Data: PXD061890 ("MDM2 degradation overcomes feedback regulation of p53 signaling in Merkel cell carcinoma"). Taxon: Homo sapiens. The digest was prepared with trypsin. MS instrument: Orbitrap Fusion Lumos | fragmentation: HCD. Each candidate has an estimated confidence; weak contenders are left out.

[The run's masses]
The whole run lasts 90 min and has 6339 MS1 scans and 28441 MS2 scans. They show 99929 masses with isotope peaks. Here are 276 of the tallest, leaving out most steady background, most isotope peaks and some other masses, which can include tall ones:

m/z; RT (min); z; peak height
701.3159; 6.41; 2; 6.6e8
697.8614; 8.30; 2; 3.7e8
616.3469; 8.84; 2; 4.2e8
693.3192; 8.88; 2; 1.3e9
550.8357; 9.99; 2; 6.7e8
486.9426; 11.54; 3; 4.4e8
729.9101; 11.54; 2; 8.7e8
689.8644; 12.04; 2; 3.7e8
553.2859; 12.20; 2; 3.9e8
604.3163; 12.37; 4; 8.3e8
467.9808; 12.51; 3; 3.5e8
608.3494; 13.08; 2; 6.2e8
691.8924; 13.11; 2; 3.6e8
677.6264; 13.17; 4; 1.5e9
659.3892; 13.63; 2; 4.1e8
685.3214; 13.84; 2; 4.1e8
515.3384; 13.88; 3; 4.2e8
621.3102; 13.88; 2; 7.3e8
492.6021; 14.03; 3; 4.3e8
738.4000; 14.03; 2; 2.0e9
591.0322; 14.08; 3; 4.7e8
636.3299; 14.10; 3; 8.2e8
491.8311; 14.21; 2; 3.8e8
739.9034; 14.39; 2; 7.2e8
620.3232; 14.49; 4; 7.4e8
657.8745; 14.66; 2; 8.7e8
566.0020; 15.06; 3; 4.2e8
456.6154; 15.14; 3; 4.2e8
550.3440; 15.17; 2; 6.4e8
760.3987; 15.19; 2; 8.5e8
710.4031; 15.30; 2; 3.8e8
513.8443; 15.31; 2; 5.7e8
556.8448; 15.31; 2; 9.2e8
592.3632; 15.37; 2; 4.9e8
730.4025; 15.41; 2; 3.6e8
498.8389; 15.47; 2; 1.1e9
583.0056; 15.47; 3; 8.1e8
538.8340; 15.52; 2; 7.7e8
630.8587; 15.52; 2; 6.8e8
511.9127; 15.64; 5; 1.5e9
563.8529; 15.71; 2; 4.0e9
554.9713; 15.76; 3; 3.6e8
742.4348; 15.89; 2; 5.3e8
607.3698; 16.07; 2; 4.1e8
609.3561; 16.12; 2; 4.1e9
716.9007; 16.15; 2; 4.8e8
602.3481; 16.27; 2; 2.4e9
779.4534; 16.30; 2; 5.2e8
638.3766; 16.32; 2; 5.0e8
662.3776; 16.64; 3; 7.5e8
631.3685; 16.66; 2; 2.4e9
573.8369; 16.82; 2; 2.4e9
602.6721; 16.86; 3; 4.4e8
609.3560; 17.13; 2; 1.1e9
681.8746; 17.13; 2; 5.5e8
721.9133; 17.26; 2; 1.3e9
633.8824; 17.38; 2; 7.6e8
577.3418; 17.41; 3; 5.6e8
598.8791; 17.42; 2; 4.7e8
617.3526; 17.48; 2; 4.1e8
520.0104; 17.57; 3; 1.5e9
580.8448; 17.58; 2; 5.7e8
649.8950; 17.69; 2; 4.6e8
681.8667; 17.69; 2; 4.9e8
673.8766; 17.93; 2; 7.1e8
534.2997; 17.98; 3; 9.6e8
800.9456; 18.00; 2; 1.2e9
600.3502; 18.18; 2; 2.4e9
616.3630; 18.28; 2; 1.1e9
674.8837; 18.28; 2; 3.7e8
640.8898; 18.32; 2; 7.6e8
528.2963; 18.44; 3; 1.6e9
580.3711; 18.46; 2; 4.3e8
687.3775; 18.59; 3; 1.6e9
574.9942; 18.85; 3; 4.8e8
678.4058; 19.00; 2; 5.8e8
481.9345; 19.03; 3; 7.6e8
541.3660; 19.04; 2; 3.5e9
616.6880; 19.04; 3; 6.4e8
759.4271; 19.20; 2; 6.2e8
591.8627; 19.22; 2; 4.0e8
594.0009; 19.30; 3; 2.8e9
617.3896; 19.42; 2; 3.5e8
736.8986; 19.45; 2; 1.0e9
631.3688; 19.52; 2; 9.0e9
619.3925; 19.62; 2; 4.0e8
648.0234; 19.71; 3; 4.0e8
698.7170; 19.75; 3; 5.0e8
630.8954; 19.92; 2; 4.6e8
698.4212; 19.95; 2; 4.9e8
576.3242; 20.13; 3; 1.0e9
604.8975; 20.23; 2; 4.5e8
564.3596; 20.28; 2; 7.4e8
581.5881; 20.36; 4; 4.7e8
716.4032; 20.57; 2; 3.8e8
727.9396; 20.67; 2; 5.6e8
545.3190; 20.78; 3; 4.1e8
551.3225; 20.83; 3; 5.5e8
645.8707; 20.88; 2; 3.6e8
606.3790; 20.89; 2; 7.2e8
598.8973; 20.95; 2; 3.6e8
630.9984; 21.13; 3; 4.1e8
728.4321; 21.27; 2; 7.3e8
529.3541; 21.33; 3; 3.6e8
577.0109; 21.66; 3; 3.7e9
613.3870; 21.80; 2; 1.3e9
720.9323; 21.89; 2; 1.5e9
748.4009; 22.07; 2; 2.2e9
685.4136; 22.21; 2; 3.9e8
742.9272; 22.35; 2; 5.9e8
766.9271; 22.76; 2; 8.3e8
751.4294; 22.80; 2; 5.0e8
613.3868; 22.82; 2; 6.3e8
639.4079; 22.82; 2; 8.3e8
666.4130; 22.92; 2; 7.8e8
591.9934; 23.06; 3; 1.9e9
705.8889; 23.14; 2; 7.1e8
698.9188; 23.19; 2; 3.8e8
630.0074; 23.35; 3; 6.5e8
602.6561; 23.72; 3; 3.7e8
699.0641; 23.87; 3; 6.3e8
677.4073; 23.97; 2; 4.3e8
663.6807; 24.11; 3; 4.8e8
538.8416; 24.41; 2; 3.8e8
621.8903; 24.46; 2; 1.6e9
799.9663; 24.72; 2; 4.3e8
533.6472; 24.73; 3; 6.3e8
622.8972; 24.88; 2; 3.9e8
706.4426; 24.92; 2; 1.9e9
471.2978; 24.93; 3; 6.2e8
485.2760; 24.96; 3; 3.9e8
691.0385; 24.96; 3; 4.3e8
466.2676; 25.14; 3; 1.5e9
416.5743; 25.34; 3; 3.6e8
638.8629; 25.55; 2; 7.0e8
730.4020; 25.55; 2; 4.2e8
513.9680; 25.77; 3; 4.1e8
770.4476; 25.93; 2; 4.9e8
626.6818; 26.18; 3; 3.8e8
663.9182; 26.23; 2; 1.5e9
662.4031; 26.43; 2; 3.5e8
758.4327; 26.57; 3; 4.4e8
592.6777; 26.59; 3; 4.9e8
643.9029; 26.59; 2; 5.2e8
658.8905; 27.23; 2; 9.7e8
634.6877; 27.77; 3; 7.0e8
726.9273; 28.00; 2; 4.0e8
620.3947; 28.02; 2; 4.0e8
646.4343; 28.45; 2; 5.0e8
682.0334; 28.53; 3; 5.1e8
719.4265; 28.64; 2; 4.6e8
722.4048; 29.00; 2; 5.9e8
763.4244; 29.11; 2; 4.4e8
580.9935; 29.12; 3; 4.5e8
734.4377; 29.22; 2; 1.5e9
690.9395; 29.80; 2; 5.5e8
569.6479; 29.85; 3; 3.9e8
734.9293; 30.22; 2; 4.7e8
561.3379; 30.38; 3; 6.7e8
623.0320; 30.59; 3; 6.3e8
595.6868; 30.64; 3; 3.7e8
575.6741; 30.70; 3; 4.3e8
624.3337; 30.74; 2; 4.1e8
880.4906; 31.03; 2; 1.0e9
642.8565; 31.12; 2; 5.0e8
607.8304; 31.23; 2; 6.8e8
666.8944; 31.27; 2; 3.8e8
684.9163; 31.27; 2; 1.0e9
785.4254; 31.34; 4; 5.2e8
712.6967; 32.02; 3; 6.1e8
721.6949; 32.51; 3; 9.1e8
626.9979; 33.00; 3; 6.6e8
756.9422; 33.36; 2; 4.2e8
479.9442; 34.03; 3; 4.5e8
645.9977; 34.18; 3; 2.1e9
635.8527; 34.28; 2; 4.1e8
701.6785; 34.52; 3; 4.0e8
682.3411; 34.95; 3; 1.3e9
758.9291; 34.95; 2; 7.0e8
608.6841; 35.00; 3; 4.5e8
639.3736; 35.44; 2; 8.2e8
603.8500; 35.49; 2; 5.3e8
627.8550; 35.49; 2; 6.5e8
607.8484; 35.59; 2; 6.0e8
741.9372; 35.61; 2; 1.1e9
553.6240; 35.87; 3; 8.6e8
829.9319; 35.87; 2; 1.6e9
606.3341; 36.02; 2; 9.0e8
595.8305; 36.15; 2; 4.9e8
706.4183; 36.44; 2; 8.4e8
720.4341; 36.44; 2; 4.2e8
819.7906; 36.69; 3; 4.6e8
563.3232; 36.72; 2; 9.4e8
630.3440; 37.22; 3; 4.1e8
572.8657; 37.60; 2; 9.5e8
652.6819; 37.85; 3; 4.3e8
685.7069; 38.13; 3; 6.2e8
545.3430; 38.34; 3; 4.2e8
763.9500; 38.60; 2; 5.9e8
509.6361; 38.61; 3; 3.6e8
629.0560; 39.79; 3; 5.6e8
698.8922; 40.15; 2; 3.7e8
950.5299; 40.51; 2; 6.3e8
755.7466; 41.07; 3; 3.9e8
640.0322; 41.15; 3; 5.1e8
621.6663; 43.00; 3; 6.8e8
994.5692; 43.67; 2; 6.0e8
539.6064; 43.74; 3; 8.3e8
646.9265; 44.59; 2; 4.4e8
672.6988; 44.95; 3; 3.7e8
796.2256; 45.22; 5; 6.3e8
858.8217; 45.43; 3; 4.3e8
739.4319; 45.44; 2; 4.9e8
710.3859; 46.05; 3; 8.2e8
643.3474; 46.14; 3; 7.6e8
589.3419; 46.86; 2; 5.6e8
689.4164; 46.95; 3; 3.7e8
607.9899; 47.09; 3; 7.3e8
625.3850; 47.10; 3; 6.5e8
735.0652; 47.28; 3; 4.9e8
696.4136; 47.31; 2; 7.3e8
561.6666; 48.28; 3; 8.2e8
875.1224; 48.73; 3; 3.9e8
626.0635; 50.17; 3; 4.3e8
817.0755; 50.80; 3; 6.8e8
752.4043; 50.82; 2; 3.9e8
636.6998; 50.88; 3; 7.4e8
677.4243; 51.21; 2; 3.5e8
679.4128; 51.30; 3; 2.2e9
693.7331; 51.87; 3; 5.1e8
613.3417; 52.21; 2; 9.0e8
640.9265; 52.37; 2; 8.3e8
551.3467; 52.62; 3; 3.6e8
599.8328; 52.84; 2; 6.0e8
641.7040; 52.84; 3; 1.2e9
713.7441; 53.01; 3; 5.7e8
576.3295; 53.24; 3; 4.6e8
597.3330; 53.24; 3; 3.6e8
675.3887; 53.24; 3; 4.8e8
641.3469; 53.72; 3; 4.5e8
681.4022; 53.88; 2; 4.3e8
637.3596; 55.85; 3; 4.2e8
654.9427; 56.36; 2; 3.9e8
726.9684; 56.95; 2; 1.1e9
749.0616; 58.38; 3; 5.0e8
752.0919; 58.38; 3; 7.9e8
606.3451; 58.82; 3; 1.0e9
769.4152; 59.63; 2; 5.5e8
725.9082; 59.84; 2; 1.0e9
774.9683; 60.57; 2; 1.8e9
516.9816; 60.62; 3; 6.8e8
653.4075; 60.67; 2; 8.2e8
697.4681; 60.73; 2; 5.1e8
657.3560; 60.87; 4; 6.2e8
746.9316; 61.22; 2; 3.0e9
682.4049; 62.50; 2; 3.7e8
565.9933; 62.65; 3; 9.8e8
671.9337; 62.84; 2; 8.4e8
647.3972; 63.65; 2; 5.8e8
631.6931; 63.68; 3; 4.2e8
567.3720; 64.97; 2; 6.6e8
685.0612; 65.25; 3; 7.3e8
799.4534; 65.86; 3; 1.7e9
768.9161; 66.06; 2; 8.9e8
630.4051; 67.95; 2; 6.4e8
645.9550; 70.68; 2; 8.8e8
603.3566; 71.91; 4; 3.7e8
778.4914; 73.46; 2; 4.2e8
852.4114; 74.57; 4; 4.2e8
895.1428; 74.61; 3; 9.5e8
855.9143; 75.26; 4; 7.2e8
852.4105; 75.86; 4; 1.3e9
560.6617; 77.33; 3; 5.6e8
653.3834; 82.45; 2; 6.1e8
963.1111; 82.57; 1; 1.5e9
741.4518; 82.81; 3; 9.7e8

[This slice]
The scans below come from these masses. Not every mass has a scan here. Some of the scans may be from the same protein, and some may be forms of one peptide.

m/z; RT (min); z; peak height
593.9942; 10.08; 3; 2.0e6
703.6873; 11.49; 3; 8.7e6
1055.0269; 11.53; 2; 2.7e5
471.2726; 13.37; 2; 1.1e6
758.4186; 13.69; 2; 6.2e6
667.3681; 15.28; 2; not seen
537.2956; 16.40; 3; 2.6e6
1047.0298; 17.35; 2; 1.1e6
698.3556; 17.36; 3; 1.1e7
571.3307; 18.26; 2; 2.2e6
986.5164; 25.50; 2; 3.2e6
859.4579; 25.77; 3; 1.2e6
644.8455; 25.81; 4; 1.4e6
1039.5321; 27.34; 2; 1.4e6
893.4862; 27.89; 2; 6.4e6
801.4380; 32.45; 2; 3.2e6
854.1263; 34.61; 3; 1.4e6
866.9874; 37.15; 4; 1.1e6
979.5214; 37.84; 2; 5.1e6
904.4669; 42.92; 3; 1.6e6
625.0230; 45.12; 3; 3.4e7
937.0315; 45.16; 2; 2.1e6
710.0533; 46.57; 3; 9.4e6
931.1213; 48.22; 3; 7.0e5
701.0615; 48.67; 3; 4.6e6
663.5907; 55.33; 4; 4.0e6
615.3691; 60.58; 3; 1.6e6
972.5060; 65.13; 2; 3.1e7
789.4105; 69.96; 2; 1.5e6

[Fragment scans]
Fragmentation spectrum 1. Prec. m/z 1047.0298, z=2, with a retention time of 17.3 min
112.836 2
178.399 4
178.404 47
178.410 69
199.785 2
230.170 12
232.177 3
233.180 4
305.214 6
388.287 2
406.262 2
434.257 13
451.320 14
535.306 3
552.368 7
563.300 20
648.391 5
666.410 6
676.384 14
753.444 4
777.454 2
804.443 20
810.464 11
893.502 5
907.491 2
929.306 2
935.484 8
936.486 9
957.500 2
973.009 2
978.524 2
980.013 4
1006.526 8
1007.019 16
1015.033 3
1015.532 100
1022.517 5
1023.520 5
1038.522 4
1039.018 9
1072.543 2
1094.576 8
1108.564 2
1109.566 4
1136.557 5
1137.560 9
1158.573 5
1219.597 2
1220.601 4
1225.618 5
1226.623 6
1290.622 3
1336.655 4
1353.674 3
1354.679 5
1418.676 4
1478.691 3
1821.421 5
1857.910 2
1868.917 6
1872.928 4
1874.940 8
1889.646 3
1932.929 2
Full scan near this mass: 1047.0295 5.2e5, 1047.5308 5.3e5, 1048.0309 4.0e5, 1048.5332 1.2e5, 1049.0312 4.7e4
Best candidate: (+304.21)-EEIQMSNM(+15.99)GSNTK(+304.21)
ID confidence: almost certain
Next best: none
Source protein: Catenin delta-1 (CTNND1, O60716)
Ions assigned: 305.214 = cleaved tag; 406.262 = a1; 434.257 = b1; 451.320 = y1; 535.306 = a2; 552.368 = y2; 563.300 = b2; 648.391 = a3; 666.410 = y3; 676.384 = b3; 753.444 = y4; 804.443 = b4; 810.464 = y5; 893.502 = y6-64; 907.491 = a5; 935.484 = b5; 936.486 = b5 iso1; 957.500 = y6; 1015.033 = p-64^2+; 1022.517 = b6; 1023.520 = b6 iso1; 1038.522 = p-17^2+; 1039.018 = p-17^2+ iso1; 1094.576 = y8-64; 1108.564 = a7; 1136.557 = b7; 1158.573 = y8; 1219.597 = b8-64; 1225.618 = y9-64; 1226.623 = y9-64 iso1; 1353.674 = y10-64

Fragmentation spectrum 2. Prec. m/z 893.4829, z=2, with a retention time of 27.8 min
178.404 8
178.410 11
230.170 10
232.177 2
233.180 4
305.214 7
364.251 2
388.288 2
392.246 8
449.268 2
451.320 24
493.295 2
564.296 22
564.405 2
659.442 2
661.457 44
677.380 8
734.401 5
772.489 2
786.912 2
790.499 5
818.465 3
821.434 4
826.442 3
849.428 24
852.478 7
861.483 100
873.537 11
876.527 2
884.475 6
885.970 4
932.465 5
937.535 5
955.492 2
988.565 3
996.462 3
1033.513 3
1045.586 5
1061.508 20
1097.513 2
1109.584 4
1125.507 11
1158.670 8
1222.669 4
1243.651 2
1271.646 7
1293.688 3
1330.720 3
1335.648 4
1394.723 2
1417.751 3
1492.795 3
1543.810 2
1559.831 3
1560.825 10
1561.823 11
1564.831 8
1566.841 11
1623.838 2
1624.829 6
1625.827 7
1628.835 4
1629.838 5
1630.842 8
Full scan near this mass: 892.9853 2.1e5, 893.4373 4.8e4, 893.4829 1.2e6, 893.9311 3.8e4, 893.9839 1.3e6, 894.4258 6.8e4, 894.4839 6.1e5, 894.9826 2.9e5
Best candidate: (+304.21)-SGDLGDM(+15.99)EPLK(+304.21)
ID confidence: almost certain
Next best: none
Source protein: Catenin delta-1 (CTNND1, O60716)
Ions assigned: 305.214 = cleaved tag; 364.251 = a1; 392.246 = b1; 449.268 = b2; 451.320 = y1; 564.296 = b3; 564.405 = y2; 661.457 = y3; 677.380 = b4; 734.401 = b5; 772.489 = y4-18; 790.499 = y4; 821.434 = a6; 849.428 = b6; 861.483 = p-64^2+; 873.537 = y5-64; 884.475 = p-18^2+; 932.465 = b7-64; 937.535 = y5; 988.565 = y6-64; 996.462 = b7; 1045.586 = y7-64; 1061.508 = b8-64; 1097.513 = a8; 1109.584 = y7; 1125.507 = b8; 1158.670 = y8-64; 1222.669 = y8; 1271.646 = b10-64; 1330.720 = y10-64; 1335.648 = b10; 1394.723 = y10

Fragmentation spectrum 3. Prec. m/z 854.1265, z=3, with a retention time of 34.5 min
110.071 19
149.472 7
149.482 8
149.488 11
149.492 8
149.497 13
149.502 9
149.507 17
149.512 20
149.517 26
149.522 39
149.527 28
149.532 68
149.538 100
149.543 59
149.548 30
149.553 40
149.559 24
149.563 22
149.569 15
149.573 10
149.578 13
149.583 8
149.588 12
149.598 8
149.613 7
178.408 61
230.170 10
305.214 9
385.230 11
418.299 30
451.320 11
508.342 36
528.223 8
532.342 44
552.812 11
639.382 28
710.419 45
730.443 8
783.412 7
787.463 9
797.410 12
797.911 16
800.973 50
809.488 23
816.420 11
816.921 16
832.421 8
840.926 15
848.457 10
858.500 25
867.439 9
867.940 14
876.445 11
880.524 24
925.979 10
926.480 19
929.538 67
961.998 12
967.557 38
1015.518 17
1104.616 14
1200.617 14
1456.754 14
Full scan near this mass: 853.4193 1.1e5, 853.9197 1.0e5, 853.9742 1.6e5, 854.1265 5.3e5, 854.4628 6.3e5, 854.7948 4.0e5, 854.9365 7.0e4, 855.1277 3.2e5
Best candidate: (+304.21)-LNPTGAAPAGC(+57.02)AAHSAVAMGK(+304.21)
ID confidence: almost certain
Next best: none
Source protein: Rab9 effector protein with kelch motifs (RABEPK, Q7Z6M1)
Ions assigned: 110.071 = imm(H); 305.214 = cleaved tag; 418.299 = b1; 451.320 = y1; 508.342 = y2; 528.223 = int(PAGC(+57.02)AA); 532.342 = b2; 552.812 = y8^2+; 639.382 = y3; 710.419 = y4; 730.443 = b4; 787.463 = b5; 797.410 = b14^2+; 797.911 = b14^2+ iso1; 809.488 = y5; 816.420 = y14^2+; 816.921 = y14^2+ iso1; 832.421 = b15-17^2+; 840.926 = b15^2+; 848.457 = p-17^3+; 858.500 = b6; 867.439 = b16-18^2+; 867.940 = b16-17^2+; 876.445 = b16^2+; 880.524 = y6; 925.979 = b17^2+; 926.480 = b17^2+ iso1; 929.538 = b7; 967.557 = y7; 1104.616 = y8; 1456.754 = b13

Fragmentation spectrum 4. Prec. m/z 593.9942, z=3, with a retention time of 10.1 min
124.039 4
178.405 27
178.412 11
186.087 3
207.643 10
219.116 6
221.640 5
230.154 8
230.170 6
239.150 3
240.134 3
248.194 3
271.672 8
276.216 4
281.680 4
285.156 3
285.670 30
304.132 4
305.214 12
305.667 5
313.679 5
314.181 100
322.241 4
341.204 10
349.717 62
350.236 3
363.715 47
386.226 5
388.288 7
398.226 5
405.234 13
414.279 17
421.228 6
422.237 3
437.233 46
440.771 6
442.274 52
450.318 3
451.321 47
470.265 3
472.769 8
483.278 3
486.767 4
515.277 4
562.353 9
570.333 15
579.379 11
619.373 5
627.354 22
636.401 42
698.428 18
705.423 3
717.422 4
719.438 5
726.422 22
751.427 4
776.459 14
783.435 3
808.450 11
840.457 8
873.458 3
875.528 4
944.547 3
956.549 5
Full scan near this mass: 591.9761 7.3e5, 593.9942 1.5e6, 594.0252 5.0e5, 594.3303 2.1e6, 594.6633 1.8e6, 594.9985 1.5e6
Best candidate: (+304.21)-HPSQSTVC(+57.02)QK(+304.21)
ID confidence: highly likely
Next best: none
Source protein: Ankyrin repeat domain-containing protein 11 (ANKRD11, Q6UB99)
Ions assigned: 221.640 = b1^2+; 281.680 = y2-17^2+; 305.214 = cleaved tag; 313.679 = b3^2+; 414.279 = a1; 421.228 = b5^2+; 442.274 = b1; 451.321 = y1; 470.265 = y5^2+; 562.353 = y2-17; 579.379 = y2

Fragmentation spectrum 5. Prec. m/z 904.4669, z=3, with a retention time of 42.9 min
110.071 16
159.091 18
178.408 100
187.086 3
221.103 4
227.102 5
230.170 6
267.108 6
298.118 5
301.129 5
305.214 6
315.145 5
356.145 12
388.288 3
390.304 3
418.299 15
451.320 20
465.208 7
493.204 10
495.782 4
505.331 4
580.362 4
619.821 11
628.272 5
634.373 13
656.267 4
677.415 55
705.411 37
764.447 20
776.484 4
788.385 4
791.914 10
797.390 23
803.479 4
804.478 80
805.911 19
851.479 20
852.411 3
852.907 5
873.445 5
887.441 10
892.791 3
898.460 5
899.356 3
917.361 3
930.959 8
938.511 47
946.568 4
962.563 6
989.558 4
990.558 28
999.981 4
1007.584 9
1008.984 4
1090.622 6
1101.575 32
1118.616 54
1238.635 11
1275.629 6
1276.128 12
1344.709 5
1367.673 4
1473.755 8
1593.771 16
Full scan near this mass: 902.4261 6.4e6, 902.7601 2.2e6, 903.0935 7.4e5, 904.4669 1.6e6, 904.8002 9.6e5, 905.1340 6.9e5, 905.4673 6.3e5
Best candidate: (+304.21)-LSEAVWQPEEHYSSSPEK(+304.21)
ID confidence: almost certain
Next best: none
Source protein: DmX-like protein 1 (DMXL1, Q9Y485)
Ions assigned: 110.071 = imm(H); 159.091 = imm(W); 227.102 = int(PE); 267.108 = int(EH); 301.129 = int(HY); 305.214 = cleaved tag; 315.145 = int(WQ); 356.145 = int(PEE); 390.304 = a1; 418.299 = b1; 451.320 = y1; 493.204 = int(PEEH); 505.331 = b2; 580.362 = y2; 619.821 = y8^2+; 634.373 = b3; 656.267 = int(PEEHY); 677.415 = y3; 705.411 = b4; 764.447 = y4; 776.484 = a5; 788.385 = y11-18^2+; 797.390 = y11^2+; 804.478 = b5; 805.911 = b11^2+; 851.479 = y5; 852.411 = y12-18^2+; 852.907 = y12-17^2+; 887.441 = b12^2+; 898.460 = p-18^3+; 930.959 = b13^2+; 938.511 = y6; 962.563 = a6; 990.558 = b6; 1008.984 = b15-18^2+; 1090.622 = a7; 1101.575 = y7; 1118.616 = b7; 1238.635 = y8; 1344.709 = b9; 1367.673 = y9; 1473.755 = b10; 1593.771 = y11

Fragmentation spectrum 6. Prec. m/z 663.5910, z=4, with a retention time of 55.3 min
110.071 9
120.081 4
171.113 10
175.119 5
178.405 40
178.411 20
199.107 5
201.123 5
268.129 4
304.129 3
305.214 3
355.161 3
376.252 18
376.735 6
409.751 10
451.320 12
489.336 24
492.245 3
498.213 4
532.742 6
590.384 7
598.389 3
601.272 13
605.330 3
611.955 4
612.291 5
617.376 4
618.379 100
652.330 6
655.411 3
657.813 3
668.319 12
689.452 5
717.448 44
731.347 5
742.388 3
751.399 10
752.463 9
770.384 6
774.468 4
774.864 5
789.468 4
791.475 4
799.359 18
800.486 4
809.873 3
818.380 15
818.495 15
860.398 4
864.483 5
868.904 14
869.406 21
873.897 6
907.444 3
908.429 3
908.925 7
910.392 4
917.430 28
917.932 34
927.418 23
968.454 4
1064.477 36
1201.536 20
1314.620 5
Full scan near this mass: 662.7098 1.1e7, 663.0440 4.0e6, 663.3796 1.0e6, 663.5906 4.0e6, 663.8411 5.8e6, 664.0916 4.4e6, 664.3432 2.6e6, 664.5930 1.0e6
Best candidate: (+304.21)-ALEVTPTSSFLHHQMGLC(+57.02)YR
ID confidence: almost certain
Next best: none
Source protein: Interferon-induced protein with tetratricopeptide repeats 5 (IFIT5, Q13325)
Ions assigned: 110.071 = imm(H); 120.081 = imm(F); 171.113 = int(GL); 175.119 = y1; 199.107 = int(TP); 201.123 = int(VT); 305.214 = cleaved tag; 376.252 = b1; 489.336 = b2; 498.213 = y3; 532.742 = y8^2+; 590.384 = a3; 601.272 = y9^2+; 611.955 = y15^3+; 612.291 = y15^3+ iso1; 618.379 = b3; 657.813 = y10^2+; 668.319 = y5; 689.452 = a4; 717.448 = b4; 731.347 = y11^2+; 774.864 = y12^2+; 799.359 = y6; 800.486 = b5-18; 809.873 = y13-17^2+; 818.380 = y13^2+; 818.495 = b5; 860.398 = y14-17^2+; 868.904 = y14^2+; 869.406 = y14^2+ iso1; 908.429 = y15-18^2+; 908.925 = y15-17^2+; 910.392 = y7-17; 917.430 = y15^2+; 917.932 = y15^2+ iso1; 927.418 = y7; 1064.477 = y8; 1201.536 = y9; 1314.620 = y10

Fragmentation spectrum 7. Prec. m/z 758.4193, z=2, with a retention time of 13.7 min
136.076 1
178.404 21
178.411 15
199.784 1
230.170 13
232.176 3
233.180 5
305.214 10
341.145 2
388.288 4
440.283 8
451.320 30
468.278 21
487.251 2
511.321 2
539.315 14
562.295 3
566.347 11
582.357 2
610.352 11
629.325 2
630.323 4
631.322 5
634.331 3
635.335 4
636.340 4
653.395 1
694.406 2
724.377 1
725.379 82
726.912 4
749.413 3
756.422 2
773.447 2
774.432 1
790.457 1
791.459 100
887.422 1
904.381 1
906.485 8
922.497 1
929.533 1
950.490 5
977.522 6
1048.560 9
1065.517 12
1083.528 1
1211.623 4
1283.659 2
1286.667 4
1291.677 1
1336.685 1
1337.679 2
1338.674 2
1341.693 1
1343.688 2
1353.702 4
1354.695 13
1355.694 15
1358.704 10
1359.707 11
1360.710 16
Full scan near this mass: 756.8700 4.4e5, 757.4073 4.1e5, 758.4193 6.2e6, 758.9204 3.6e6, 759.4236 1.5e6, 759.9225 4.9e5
Best candidate: (+304.21)-YAADPQDK(+304.21)
ID confidence: almost certain
Next best: none
Source protein: Deoxynucleotidyltransferase terminal-interacting protein 1 (DNTTIP1, Q9H147)
Ions assigned: 136.076 = imm(Y); 305.214 = cleaved tag; 341.145 = int(DPQ); 440.283 = a1; 451.320 = y1; 468.278 = b1; 511.321 = a2; 539.315 = b2; 566.347 = y2; 582.357 = a3; 610.352 = b3; 694.406 = y3; 725.379 = b4; 749.413 = p-18^2+; 773.447 = y4-18; 774.432 = y4-17; 791.459 = y4; 906.485 = y5; 922.497 = a6; 950.490 = b6; 977.522 = y6; 1048.560 = y7; 1065.517 = b7

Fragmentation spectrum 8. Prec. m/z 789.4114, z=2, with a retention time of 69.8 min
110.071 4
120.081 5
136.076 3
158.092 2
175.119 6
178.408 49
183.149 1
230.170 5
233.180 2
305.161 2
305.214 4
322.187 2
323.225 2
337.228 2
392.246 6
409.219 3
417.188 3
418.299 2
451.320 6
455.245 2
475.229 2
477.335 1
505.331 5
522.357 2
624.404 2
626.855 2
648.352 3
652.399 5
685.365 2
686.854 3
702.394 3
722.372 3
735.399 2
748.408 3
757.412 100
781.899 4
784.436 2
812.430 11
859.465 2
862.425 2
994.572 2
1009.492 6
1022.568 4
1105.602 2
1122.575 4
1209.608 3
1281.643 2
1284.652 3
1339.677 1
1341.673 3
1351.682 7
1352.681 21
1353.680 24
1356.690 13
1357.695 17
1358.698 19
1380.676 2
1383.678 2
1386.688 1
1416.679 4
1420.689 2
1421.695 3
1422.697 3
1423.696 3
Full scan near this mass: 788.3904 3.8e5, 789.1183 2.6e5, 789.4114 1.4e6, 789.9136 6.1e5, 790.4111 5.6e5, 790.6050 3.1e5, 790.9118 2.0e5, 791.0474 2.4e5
Best candidate: (+304.21)-SIFC(+57.02)PLM(+15.99)SFR
ID confidence: highly likely
Next best: none
Source protein: WD repeat-containing protein 13 (WDR13, Q9H1Z4)
Ions assigned: 120.081 = imm(F); 158.092 = y1-17; 175.119 = y1; 305.161 = y2-17; 305.214 = cleaved tag; 322.187 = y2; 392.246 = b1; 409.219 = y3; 477.335 = a2; 505.331 = b2; 624.404 = a3; 652.399 = b3; 702.394 = y6-64; 757.412 = p-64^2+; 784.436 = a4; 812.430 = b4; 862.425 = y7-64; 994.572 = a6; 1009.492 = y8-64; 1022.568 = b6; 1105.602 = b7-64; 1122.575 = y9-64

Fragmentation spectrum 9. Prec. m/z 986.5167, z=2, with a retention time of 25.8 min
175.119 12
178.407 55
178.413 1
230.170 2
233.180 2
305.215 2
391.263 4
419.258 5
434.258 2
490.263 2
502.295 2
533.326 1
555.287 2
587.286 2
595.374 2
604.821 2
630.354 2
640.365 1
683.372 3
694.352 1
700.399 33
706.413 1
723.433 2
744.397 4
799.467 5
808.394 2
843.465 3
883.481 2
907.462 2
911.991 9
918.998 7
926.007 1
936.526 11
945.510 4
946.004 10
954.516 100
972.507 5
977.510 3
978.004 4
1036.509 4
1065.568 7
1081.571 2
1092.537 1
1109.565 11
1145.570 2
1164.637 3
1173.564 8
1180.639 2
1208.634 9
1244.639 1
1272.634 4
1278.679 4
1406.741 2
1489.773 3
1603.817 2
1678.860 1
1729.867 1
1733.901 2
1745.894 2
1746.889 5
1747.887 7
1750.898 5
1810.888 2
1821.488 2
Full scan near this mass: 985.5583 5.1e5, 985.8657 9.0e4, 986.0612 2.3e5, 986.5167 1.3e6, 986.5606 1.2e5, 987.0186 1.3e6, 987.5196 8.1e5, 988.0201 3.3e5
Best candidate: (+304.21)-NM(+15.99)QNVEHVPLSLDR
ID confidence: almost certain
Next best: none
Source protein: Proteasome subunit beta type-1 (PSMB1, P20618)
Ions assigned: 175.119 = y1; 305.215 = cleaved tag; 391.263 = a1; 419.258 = b1; 490.263 = y4; 502.295 = b2-64; 587.286 = b7^2+; 630.354 = b3-64; 683.372 = y6-17; 694.352 = b3; 700.399 = y6; 744.397 = b4-64; 799.467 = y7; 808.394 = b4; 843.465 = b5-64; 907.462 = b5; 936.526 = y8; 954.516 = p-64^2+; 972.507 = b6-64; 977.510 = p-18^2+; 978.004 = p-17^2+; 1036.509 = b6; 1065.568 = y9; 1109.565 = b7-64; 1145.570 = a7; 1164.637 = y10; 1173.564 = b7; 1208.634 = b8-64; 1244.639 = a8; 1272.634 = b8; 1278.679 = y11; 1406.741 = y12; 1489.773 = y13-64

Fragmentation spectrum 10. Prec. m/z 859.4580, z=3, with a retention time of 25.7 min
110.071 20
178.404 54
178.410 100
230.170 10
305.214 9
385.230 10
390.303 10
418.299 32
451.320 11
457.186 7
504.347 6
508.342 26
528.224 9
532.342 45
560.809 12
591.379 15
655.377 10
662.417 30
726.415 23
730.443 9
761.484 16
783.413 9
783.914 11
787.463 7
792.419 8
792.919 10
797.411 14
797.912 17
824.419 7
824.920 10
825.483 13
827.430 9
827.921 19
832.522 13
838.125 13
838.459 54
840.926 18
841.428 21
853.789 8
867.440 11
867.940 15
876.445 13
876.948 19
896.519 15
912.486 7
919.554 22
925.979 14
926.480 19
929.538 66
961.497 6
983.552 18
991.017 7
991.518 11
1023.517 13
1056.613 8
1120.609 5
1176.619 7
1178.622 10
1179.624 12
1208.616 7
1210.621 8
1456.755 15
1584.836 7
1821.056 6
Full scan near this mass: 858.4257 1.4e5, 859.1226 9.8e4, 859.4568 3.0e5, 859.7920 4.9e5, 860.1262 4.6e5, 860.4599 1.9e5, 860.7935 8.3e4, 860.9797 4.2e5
Compared with scan 3, the neutral mass is about 15.99 Da heavier. Recurring here: that scan's b7, b13, b14^2+, b15^2+, b16^2+, b17^2+, y1 and y2. Shifted by that mass: scan 3's y3 to 655.377, y4 to 726.415, y5 to 825.483, y6 to 896.519, y7 to 983.552.
Best candidate: (+304.21)-LNPTGAAPAGC(+57.02)AAHSAVAM(+15.99)GK(+304.21)
ID confidence: almost certain
Next best: none
Source protein: Rab9 effector protein with kelch motifs (RABEPK, Q7Z6M1)
Ions assigned: 110.071 = imm(H); 305.214 = cleaved tag; 390.303 = a1; 418.299 = b1; 451.320 = y1; 457.186 = int(PAGC(+57.02)A); 504.347 = a2; 508.342 = y2; 528.224 = int(PAGC(+57.02)AA); 532.342 = b2; 560.809 = y8^2+; 591.379 = y3-64; 655.377 = y3; 662.417 = y4-64; 726.415 = y4; 730.443 = b4; 761.484 = y5-64; 787.463 = b5; 792.419 = y14-64^2+; 792.919 = y14-64^2+ iso1; 797.411 = b14^2+; 797.912 = b14^2+ iso1; 824.419 = y14^2+; 824.920 = y14^2+ iso1; 825.483 = y5; 832.522 = y6-64; 838.125 = p-64^3+; 840.926 = b15^2+; 841.428 = b15^2+ iso1; 853.789 = p-17^3+; 867.440 = b16-18^2+; 867.940 = b16-17^2+; 876.445 = b16^2+; 876.948 = b16^2+ iso1; 896.519 = y6; 919.554 = y7-64; 925.979 = b17^2+; 926.480 = b17^2+ iso1; 929.538 = b7; 961.497 = b18^2+; 983.552 = y7; 1056.613 = y8-64; 1120.609 = y8; 1456.755 = b13

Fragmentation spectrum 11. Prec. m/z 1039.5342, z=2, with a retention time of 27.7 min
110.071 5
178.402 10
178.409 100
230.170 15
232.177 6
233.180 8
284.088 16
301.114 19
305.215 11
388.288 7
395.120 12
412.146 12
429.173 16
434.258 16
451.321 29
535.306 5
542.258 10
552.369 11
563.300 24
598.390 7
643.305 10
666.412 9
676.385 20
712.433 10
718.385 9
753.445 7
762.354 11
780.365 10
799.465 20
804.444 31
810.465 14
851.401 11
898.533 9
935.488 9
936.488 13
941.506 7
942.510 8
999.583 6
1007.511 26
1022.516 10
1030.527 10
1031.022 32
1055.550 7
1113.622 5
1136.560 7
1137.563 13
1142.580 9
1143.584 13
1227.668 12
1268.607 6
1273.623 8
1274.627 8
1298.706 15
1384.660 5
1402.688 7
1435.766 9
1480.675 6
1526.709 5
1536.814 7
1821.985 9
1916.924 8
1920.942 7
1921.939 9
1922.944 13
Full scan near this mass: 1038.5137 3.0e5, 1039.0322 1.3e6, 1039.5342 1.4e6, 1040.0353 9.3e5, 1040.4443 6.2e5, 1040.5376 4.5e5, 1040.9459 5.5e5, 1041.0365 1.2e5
Best candidate: (+304.21)-EEIQMSNMGSNTK(+304.21) at M+1
ID confidence: almost certain
Next best: none
Source protein: Catenin delta-1 (CTNND1, O60716)
Ions assigned: 305.215 = cleaved tag; 434.258 = b1; 451.321 = y1; 535.306 = a2; 552.369 = y2; 563.300 = b2; 666.412 = y3; 676.385 = b3; 753.445 = y4; 804.444 = b4; 810.465 = y5; 935.488 = b5; 936.488 = b5 iso1; 941.506 = y6; 942.510 = y6 iso1; 1022.516 = b6; 1030.527 = p-17^2+; 1031.022 = p-17^2+ iso1; 1055.550 = y7; 1136.560 = b7; 1137.563 = b7 iso1; 1142.580 = y8; 1143.584 = y8 iso1; 1273.623 = y9; 1274.627 = y9 iso1; 1384.660 = y10-17

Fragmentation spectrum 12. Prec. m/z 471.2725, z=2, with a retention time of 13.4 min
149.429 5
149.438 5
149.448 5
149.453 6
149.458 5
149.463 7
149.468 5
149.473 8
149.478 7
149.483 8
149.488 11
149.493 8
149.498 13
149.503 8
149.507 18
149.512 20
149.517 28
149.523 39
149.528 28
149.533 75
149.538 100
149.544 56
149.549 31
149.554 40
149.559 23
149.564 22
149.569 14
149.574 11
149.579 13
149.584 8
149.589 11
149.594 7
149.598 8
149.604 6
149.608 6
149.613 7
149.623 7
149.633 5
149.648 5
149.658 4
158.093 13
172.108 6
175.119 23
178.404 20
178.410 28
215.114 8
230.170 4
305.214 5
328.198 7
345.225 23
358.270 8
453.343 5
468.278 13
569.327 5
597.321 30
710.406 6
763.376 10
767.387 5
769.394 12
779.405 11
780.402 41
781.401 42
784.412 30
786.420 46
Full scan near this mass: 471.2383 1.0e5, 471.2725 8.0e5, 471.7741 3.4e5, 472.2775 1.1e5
Best candidate: (+42.01)-MARVPLGR
ID confidence: highly likely
Next best: none
Source protein: Isoform 2 of MAD2L1-binding protein (MAD2L1BP, Q15013-3)
Ions assigned: 158.093 = y1-17; 175.119 = y1; 215.114 = y2-17; 328.198 = y3-17; 345.225 = y3; 569.327 = a5; 597.321 = b5; 710.406 = b6

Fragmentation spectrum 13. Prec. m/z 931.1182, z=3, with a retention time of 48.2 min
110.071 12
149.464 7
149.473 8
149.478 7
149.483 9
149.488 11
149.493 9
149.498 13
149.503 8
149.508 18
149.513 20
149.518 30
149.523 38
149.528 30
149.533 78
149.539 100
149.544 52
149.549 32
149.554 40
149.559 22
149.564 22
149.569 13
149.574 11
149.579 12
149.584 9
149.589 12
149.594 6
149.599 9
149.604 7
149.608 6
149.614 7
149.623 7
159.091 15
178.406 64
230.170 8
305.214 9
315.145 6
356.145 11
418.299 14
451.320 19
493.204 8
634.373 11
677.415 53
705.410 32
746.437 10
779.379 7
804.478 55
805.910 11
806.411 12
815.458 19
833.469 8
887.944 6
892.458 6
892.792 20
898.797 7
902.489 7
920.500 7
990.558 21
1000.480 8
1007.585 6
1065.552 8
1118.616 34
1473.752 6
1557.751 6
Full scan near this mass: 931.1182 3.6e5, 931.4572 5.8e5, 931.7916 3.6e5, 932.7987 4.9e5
Against scan 5, this peptide measures about 79.95 Da heavier. Recurring here: scan 5's b4, b5, b6, b7, b10, b11^2+, y1 and y3.
Best candidate: (+304.21)-LSEAVWQPEEHYSSS(+79.97)PEK(+304.21)
ID confidence: highly likely
Next best: (+304.21)-LSEAVWQPEEHYSS(+79.97)SPEK(+304.21), less likely
The fragments leave the site open.
Source protein: DmX-like protein 1 (DMXL1, Q9Y485)
Ions assigned (best match): 110.071 = imm(H); 159.091 = imm(W); 305.214 = cleaved tag; 356.145 = int(PEE); 418.299 = b1; 451.320 = y1; 493.204 = int(PEEH); 634.373 = b3; 677.415 = y3; 705.410 = b4; 746.437 = y4-98; 804.478 = b5; 805.910 = b11^2+; 806.411 = b11^2+ iso1; 833.469 = y5-98; 920.500 = y6-98; 990.558 = b6; 1118.616 = b7; 1473.752 = b10

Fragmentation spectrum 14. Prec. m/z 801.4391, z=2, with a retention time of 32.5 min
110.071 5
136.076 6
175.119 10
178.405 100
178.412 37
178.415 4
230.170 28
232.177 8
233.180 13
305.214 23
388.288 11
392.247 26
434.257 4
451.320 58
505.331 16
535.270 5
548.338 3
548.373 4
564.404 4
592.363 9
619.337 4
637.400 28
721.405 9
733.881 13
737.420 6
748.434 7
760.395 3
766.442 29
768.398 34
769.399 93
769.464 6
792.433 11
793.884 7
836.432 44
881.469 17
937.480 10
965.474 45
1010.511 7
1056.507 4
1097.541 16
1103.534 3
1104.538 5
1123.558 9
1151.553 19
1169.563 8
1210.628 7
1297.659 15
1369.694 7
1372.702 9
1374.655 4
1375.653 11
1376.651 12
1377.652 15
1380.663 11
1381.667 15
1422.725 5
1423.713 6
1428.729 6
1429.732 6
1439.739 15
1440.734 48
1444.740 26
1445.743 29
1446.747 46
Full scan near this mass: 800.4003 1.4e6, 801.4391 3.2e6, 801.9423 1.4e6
Best candidate: (+304.21)-SLSEDEWK(+304.21)
ID confidence: almost certain
Next best: none
Source protein: Zinc finger homeobox protein 3 (ZFHX3, Q15911)
Ions assigned: 305.214 = cleaved tag; 392.247 = b1; 451.320 = y1; 505.331 = b2; 592.363 = b3; 637.400 = y2; 721.405 = b4; 748.434 = y3-18; 766.442 = y3; 792.433 = p-18^2+; 836.432 = b5; 881.469 = y4; 937.480 = a6; 965.474 = b6; 1010.511 = y5; 1097.541 = y6; 1123.558 = a7; 1151.553 = b7; 1210.628 = y7

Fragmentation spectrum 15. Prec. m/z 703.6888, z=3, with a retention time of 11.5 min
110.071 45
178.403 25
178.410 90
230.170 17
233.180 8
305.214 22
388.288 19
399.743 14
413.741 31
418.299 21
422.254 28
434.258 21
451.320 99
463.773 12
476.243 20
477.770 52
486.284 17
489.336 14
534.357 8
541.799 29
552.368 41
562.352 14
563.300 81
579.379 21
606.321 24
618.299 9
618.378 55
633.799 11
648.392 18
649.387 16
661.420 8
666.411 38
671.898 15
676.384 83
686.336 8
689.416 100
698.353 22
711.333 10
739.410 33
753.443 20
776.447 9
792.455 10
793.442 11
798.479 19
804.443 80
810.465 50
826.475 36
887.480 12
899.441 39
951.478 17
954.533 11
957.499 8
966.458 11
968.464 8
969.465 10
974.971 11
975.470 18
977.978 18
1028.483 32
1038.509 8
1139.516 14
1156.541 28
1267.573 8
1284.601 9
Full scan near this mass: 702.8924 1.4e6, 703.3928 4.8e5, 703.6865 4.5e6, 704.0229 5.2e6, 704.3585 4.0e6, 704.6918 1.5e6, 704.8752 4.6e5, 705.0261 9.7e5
Compared with scan 1, this peptide measures about 16.00 Da heavier. Shared peaks include scan 1's b3, b4, y1, y2, y3, y4, y5 and y6. Shifted by that mass: that scan's b5 to 951.478, b6 to 1038.509.
Best candidate: (+304.21)-EEIQM(+15.99)SNM(+15.99)GSNTK(+304.21)
ID confidence: almost certain
Next best: none
Source protein: Catenin delta-1 (CTNND1, O60716)
Ions assigned: 305.214 = cleaved tag; 434.258 = b1; 451.320 = y1; 534.357 = y2-18; 552.368 = y2; 563.300 = b2; 648.392 = a3; 649.387 = y3-17; 666.411 = y3; 676.384 = b3; 753.443 = y4; 776.447 = a4; 792.455 = y5-18; 793.442 = y5-17; 804.443 = b4; 810.465 = y5; 887.480 = b5-64; 951.478 = b5; 957.499 = y6; 1038.509 = b6

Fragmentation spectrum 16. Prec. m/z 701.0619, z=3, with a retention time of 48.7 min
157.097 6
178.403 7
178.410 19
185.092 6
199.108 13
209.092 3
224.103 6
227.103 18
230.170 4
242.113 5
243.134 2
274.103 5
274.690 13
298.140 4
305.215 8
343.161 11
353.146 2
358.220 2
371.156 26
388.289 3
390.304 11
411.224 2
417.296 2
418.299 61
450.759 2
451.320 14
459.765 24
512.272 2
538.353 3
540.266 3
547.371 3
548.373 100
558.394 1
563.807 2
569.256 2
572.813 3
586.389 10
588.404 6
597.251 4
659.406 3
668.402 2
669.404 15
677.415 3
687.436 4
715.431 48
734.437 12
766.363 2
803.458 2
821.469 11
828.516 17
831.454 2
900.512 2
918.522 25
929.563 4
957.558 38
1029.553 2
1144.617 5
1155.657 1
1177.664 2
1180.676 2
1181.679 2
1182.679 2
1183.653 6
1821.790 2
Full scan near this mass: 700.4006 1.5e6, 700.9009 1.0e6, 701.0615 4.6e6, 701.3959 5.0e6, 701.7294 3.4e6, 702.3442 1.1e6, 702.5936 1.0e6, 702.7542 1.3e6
Best candidate: (+304.21)-LPAELEPEPSGEPK(+304.21)
ID confidence: almost certain
Next best: none
Source protein: Ankyrin repeat domain-containing protein 11 (ANKRD11, Q6UB99)
Ions assigned: 157.097 = int(PS-28); 185.092 = int(PS); 199.108 = int(EP-28); 209.092 = int(EP-18); 224.103 = int(PSG-18); 227.103 = int(EP); 242.113 = int(PSG); 243.134 = int(EL); 274.103 = int(SGE); 274.690 = y2^2+; 298.140 = int(PAE); 305.215 = cleaved tag; 371.156 = int(EPSG); 390.304 = a1; 411.224 = int(PAEL); 418.299 = b1; 450.759 = y6-18^2+; 451.320 = y1; 459.765 = y6^2+; 540.266 = int(PAELE); 548.373 = y2; 558.394 = a3; 563.807 = y8-18^2+; 572.813 = y8^2+; 586.389 = b3; 597.251 = int(PEPSGE); 659.406 = y3-18; 677.415 = y3; 687.436 = a4; 715.431 = b4; 734.437 = y4; 803.458 = y5-18; 821.469 = y5; 828.516 = b5; 900.512 = y6-18; 918.522 = y6; 929.563 = a6; 957.558 = b6; 1029.553 = y7-18; 1144.617 = y8; 1155.657 = a8; 1183.653 = b8

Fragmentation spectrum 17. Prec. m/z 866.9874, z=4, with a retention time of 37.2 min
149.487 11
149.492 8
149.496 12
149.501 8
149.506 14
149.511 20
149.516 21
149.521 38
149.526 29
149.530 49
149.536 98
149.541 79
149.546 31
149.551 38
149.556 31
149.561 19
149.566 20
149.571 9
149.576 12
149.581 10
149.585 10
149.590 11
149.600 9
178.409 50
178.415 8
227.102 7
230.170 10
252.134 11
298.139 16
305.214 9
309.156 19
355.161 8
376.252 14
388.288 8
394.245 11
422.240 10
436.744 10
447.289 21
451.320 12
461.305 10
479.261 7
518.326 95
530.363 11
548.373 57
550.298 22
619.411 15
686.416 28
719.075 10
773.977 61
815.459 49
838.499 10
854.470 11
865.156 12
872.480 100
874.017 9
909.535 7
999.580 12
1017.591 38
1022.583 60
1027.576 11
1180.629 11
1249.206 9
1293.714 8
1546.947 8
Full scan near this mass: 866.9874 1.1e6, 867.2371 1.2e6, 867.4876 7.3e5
Best candidate: (+304.21)-AAAPAEGPPGGIQPEAAEPK(+304.21)PTAEAPK(+304.21)
ID confidence: almost certain
Next best: none
Source protein: Ankyrin repeat domain-containing protein 11 (ANKRD11, Q6UB99)
Ions assigned: 227.102 = int(PE); 252.134 = int(GPP); 298.139 = int(PAE); 305.214 = cleaved tag; 309.156 = int(GPPG); 355.161 = int(QPE); 376.252 = b1; 422.240 = int(PPGGI); 447.289 = b2; 451.320 = y1; 518.326 = b3; 530.363 = y2-18; 548.373 = y2; 550.298 = int(PPGGIQ); 619.411 = y3; 686.416 = b5; 773.977 = y9^2+; 815.459 = b6; 838.499 = y10^2+; 854.470 = b7-18; 865.156 = y20^3+; 872.480 = b7; 874.017 = y11^2+; 909.535 = y12^2+; 999.580 = y7-18; 1017.591 = y7; 1022.583 = y14^2+; 1180.629 = b11; 1293.714 = b12; 1546.947 = y9

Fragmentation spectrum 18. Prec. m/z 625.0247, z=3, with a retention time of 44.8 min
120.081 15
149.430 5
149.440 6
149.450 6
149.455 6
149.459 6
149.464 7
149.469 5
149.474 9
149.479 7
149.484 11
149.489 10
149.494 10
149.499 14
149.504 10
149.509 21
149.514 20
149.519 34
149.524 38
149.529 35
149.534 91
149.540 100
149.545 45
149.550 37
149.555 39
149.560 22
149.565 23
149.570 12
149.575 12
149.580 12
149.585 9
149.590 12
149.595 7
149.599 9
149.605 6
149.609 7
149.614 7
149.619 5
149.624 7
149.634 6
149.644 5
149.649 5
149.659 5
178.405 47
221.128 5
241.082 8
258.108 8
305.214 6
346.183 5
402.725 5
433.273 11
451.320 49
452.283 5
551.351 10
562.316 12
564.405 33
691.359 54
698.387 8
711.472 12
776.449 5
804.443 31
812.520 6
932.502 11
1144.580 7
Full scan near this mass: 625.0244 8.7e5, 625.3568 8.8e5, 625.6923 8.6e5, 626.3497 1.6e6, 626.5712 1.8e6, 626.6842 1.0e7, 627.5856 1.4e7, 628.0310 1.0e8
Best candidate: (+304.21)-QEEIQETFIK(+304.21)
ID confidence: almost certain
Next best: none
Source protein: DmX-like protein 1 (DMXL1, Q9Y485)
Ions assigned: 120.081 = imm(F); 305.214 = cleaved tag; 433.273 = b1; 451.320 = y1; 562.316 = b2; 564.405 = y2; 691.359 = b3; 711.472 = y3; 776.449 = a4; 804.443 = b4; 812.520 = y4; 932.502 = b5; 1144.580 = b7-18

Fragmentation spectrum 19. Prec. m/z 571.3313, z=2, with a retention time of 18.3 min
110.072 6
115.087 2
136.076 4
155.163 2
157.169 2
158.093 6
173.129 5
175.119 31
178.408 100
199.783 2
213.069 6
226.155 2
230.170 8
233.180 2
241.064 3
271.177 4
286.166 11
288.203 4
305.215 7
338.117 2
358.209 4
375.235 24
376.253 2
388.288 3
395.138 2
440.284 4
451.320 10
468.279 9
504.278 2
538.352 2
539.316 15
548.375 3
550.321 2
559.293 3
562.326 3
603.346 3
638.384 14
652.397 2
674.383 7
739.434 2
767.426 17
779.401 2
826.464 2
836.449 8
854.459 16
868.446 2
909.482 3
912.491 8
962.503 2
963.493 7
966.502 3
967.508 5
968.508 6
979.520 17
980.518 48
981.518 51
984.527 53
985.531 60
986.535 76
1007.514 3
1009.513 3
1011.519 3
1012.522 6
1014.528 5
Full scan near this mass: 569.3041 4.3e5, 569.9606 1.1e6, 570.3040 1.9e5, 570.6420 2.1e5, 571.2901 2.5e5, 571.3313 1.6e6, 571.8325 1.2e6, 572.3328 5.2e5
Best candidate: (+304.21)-YAVESIR
ID confidence: almost certain
Next best: none
Source protein: Ribosome-releasing factor 2, mitochondrial (GFM2, Q969S9)
Ions assigned: 136.076 = imm(Y); 158.093 = y1-17; 175.119 = y1; 271.177 = y2-17; 288.203 = y2; 305.215 = cleaved tag; 358.209 = y3-17; 375.235 = y3; 440.284 = a1; 468.279 = b1; 504.278 = y4; 539.316 = b2; 562.326 = p-18^2+; 603.346 = y5; 638.384 = b3; 674.383 = y6; 739.434 = a4; 767.426 = b4; 826.464 = a5; 836.449 = b5-18; 854.459 = b5

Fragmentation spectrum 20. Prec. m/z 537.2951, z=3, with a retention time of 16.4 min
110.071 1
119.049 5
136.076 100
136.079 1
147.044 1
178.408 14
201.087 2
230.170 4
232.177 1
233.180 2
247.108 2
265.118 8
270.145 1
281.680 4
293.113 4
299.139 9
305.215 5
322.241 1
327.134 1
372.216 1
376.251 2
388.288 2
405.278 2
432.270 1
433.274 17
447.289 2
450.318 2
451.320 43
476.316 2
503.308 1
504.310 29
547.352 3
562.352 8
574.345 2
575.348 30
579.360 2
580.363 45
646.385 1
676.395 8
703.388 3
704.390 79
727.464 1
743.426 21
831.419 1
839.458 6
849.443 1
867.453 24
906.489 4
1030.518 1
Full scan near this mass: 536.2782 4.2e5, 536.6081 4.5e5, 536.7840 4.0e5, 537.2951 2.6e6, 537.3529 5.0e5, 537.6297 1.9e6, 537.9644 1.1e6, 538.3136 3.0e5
Best candidate: (+304.21)-QAAEYYEK(+304.21)
ID confidence: almost certain
Next best: none
Source protein: Interferon-induced protein with tetratricopeptide repeats 5 (IFIT5, Q13325)
Ions assigned: 136.076 = imm(Y); 201.087 = int(AE); 265.118 = int(EY-28); 281.680 = y2-18^2+; 293.113 = int(EY); 299.139 = int(YY-28); 305.215 = cleaved tag; 327.134 = int(YY); 372.216 = y3^2+; 405.278 = a1; 433.274 = b1; 451.320 = y1; 476.316 = a2; 504.310 = b2; 547.352 = a3; 562.352 = y2-18; 575.348 = b3; 580.363 = y2; 676.395 = a4; 704.390 = b4; 743.426 = y3; 839.458 = a5; 849.443 = b5-18; 867.453 = b5; 906.489 = y4; 1030.518 = b6

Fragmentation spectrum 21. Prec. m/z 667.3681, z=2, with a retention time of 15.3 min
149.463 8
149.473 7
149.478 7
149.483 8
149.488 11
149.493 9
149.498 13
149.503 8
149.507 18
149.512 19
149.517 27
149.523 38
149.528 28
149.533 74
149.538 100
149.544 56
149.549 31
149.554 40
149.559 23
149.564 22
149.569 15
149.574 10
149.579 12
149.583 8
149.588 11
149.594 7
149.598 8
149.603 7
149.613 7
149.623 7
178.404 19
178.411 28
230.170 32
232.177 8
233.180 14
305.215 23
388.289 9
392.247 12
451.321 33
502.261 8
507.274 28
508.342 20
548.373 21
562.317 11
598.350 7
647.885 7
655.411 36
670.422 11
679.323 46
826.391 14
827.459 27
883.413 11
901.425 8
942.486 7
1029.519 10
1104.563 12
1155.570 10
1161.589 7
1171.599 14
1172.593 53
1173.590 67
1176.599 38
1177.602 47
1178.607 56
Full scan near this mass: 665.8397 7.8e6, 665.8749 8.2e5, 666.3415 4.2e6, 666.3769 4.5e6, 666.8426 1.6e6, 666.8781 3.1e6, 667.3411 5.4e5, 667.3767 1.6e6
Best candidate: (+304.21)-SDGDFGK(+304.21)
ID confidence: almost certain
Next best: none
Source protein: Ankyrin repeat domain-containing protein 11 (ANKRD11, Q6UB99)
Ions assigned: 305.215 = cleaved tag; 392.247 = b1; 451.321 = y1; 507.274 = b2; 508.342 = y2; 655.411 = y3; 679.323 = b4; 826.391 = b5; 827.459 = y5; 883.413 = b6; 942.486 = y6

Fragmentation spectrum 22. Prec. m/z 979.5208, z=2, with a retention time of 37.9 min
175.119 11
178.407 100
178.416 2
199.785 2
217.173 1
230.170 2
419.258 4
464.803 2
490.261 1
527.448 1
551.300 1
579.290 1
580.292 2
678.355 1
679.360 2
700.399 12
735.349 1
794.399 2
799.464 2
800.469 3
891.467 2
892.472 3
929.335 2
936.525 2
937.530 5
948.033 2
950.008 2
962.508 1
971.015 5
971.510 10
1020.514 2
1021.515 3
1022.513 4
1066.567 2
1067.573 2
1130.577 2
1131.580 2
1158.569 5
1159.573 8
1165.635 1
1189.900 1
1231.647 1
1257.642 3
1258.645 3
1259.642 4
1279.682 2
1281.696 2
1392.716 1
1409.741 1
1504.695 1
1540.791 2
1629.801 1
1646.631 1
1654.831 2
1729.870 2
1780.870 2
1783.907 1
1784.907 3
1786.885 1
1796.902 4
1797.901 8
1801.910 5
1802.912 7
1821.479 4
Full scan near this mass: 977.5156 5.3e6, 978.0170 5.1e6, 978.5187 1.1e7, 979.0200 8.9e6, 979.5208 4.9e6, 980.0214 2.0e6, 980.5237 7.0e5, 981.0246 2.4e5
Best candidate: (+304.21)-NMQNVEHVPLSLDR at M+2
ID confidence: highly likely
Next best: none
Source protein: Proteasome subunit beta type-1 (PSMB1, P20618)
Ions assigned: 175.119 = y1; 419.258 = b1; 490.261 = y4; 579.290 = b7^2+; 678.355 = b3; 679.360 = b3 iso1; 700.399 = y6; 799.464 = y7; 800.469 = y7 iso1; 891.467 = b5; 892.472 = b5 iso1; 936.525 = y8; 937.530 = y8 iso1; 1020.514 = b6; 1021.515 = b6 iso1; 1022.513 = b6 iso2

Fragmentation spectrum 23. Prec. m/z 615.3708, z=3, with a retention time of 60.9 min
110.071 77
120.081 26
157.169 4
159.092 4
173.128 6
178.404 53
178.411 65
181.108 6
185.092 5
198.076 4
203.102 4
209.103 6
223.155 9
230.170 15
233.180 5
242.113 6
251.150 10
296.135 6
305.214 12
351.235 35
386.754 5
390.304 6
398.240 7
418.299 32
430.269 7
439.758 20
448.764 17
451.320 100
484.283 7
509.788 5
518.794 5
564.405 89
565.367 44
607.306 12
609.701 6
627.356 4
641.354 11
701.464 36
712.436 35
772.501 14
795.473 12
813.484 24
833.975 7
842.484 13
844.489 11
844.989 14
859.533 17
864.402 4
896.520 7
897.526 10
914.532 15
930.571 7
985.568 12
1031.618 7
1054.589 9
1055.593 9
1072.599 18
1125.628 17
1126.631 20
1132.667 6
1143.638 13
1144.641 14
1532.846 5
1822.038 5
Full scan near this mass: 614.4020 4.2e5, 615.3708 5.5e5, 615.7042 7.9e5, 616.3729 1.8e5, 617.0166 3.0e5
Best candidate: (+304.21)-LFFTTASAHLK(+304.21)
ID confidence: almost certain
Next best: none
Source protein: DmX-like protein 1 (DMXL1, Q9Y485)
Ions assigned: 110.071 = imm(H); 120.081 = imm(F); 181.108 = int(AH-28); 185.092 = int(TT-18); 203.102 = int(TT); 209.103 = int(AH); 223.155 = int(HL-28); 251.150 = int(HL); 296.135 = int(SAH); 305.214 = cleaved tag; 351.235 = y3^2+; 386.754 = y4^2+; 390.304 = a1; 418.299 = b1; 430.269 = y5^2+; 451.320 = y1; 564.405 = y2; 565.367 = b2; 701.464 = y3; 712.436 = b3; 772.501 = y4; 795.473 = b4-18; 813.484 = b4; 859.533 = y5; 896.520 = b5-18; 914.532 = b5; 930.571 = y6; 985.568 = b6; 1031.618 = y7; 1054.589 = b7-18; 1055.593 = b7-18 iso1; 1072.599 = b7; 1125.628 = b8-18; 1126.631 = b8-18 iso1; 1132.667 = y8; 1143.638 = b8; 1144.641 = b8 iso1

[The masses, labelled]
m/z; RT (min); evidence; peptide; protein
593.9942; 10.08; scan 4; (+304.21)-HPSQSTVC(+57.02)QK(+304.21); ANKRD11
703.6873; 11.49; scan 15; (+304.21)-EEIQM(+15.99)SNM(+15.99)GSNTK(+304.21); CTNND1
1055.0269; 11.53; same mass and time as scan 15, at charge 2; (+304.21)-EEIQM(+15.99)SNM(+15.99)GSNTK(+304.21); CTNND1
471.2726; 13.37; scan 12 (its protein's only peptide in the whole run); (+42.01)-MARVPLGR; MAD2L1BP (rests on one peptide)
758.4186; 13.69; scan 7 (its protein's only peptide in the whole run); (+304.21)-YAADPQDK(+304.21); DNTTIP1 (rests on one peptide)
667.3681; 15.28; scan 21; (+304.21)-SDGDFGK(+304.21); ANKRD11
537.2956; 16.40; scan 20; (+304.21)-QAAEYYEK(+304.21); IFIT5
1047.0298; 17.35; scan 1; (+304.21)-EEIQMSNM(+15.99)GSNTK(+304.21); CTNND1
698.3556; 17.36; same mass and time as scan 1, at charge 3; (+304.21)-EEIQMSNM(+15.99)GSNTK(+304.21); CTNND1
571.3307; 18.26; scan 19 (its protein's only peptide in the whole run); (+304.21)-YAVESIR; GFM2 (rests on one peptide)
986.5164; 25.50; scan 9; (+304.21)-NM(+15.99)QNVEHVPLSLDR; PSMB1
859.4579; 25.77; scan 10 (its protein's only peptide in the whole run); (+304.21)-LNPTGAAPAGC(+57.02)AAHSAVAM(+15.99)GK(+304.21); RABEPK (rests on one peptide)
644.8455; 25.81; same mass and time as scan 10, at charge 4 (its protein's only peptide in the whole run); (+304.21)-LNPTGAAPAGC(+57.02)AAHSAVAM(+15.99)GK(+304.21); RABEPK (rests on one peptide)
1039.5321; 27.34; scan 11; (+304.21)-EEIQMSNMGSNTK(+304.21) at M+1; CTNND1
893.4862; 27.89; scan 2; (+304.21)-SGDLGDM(+15.99)EPLK(+304.21); CTNND1
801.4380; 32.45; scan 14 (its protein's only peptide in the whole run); (+304.21)-SLSEDEWK(+304.21); ZFHX3 (rests on one peptide)
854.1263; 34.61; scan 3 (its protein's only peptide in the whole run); (+304.21)-LNPTGAAPAGC(+57.02)AAHSAVAMGK(+304.21); RABEPK (rests on one peptide)
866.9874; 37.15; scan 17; (+304.21)-AAAPAEGPPGGIQPEAAEPK(+304.21)PTAEAPK(+304.21); ANKRD11
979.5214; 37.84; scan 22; (+304.21)-NMQNVEHVPLSLDR at M+2; PSMB1
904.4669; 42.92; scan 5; (+304.21)-LSEAVWQPEEHYSSSPEK(+304.21); DMXL1
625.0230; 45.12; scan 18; (+304.21)-QEEIQETFIK(+304.21); DMXL1
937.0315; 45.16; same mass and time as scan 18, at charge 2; (+304.21)-QEEIQETFIK(+304.21); DMXL1
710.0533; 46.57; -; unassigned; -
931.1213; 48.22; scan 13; (+304.21)-LSEAVWQPEEHYSSS(+79.97)PEK(+304.21) (site uncertain); DMXL1
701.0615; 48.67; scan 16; (+304.21)-LPAELEPEPSGEPK(+304.21); ANKRD11
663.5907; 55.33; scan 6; (+304.21)-ALEVTPTSSFLHHQMGLC(+57.02)YR; IFIT5
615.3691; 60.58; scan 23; (+304.21)-LFFTTASAHLK(+304.21); DMXL1
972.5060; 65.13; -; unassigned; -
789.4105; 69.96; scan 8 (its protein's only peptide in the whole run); (+304.21)-SIFC(+57.02)PLM(+15.99)SFR; WDR13 (rests on one peptide)

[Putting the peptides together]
- Scans 1, 2, 11 and 15: 2 peptides of Catenin delta-1 (CTNND1, O60716). These scans cover residues 886-898 and 920-930 of its 968 residues.
- Scans 4, 16, 17 and 21: 4 peptides of Ankyrin repeat domain-containing protein 11 (ANKRD11, Q6UB99). These scans cover residues 139-148, 989-995, 2199-2212 and 2299-2325 of its 2663 residues.
- Scans 5, 13, 18 and 23: 3 peptides of DmX-like protein 1 (DMXL1, Q9Y485). These scans cover residues 904-921, 1857-1867 and 2601-2610 of its 3027 residues.
- Scans 6 and 20: 2 peptides of Interferon-induced protein with tetratricopeptide repeats 5 (IFIT5, Q13325). These scans cover residues 275-294 and 453-460 of its 482 residues.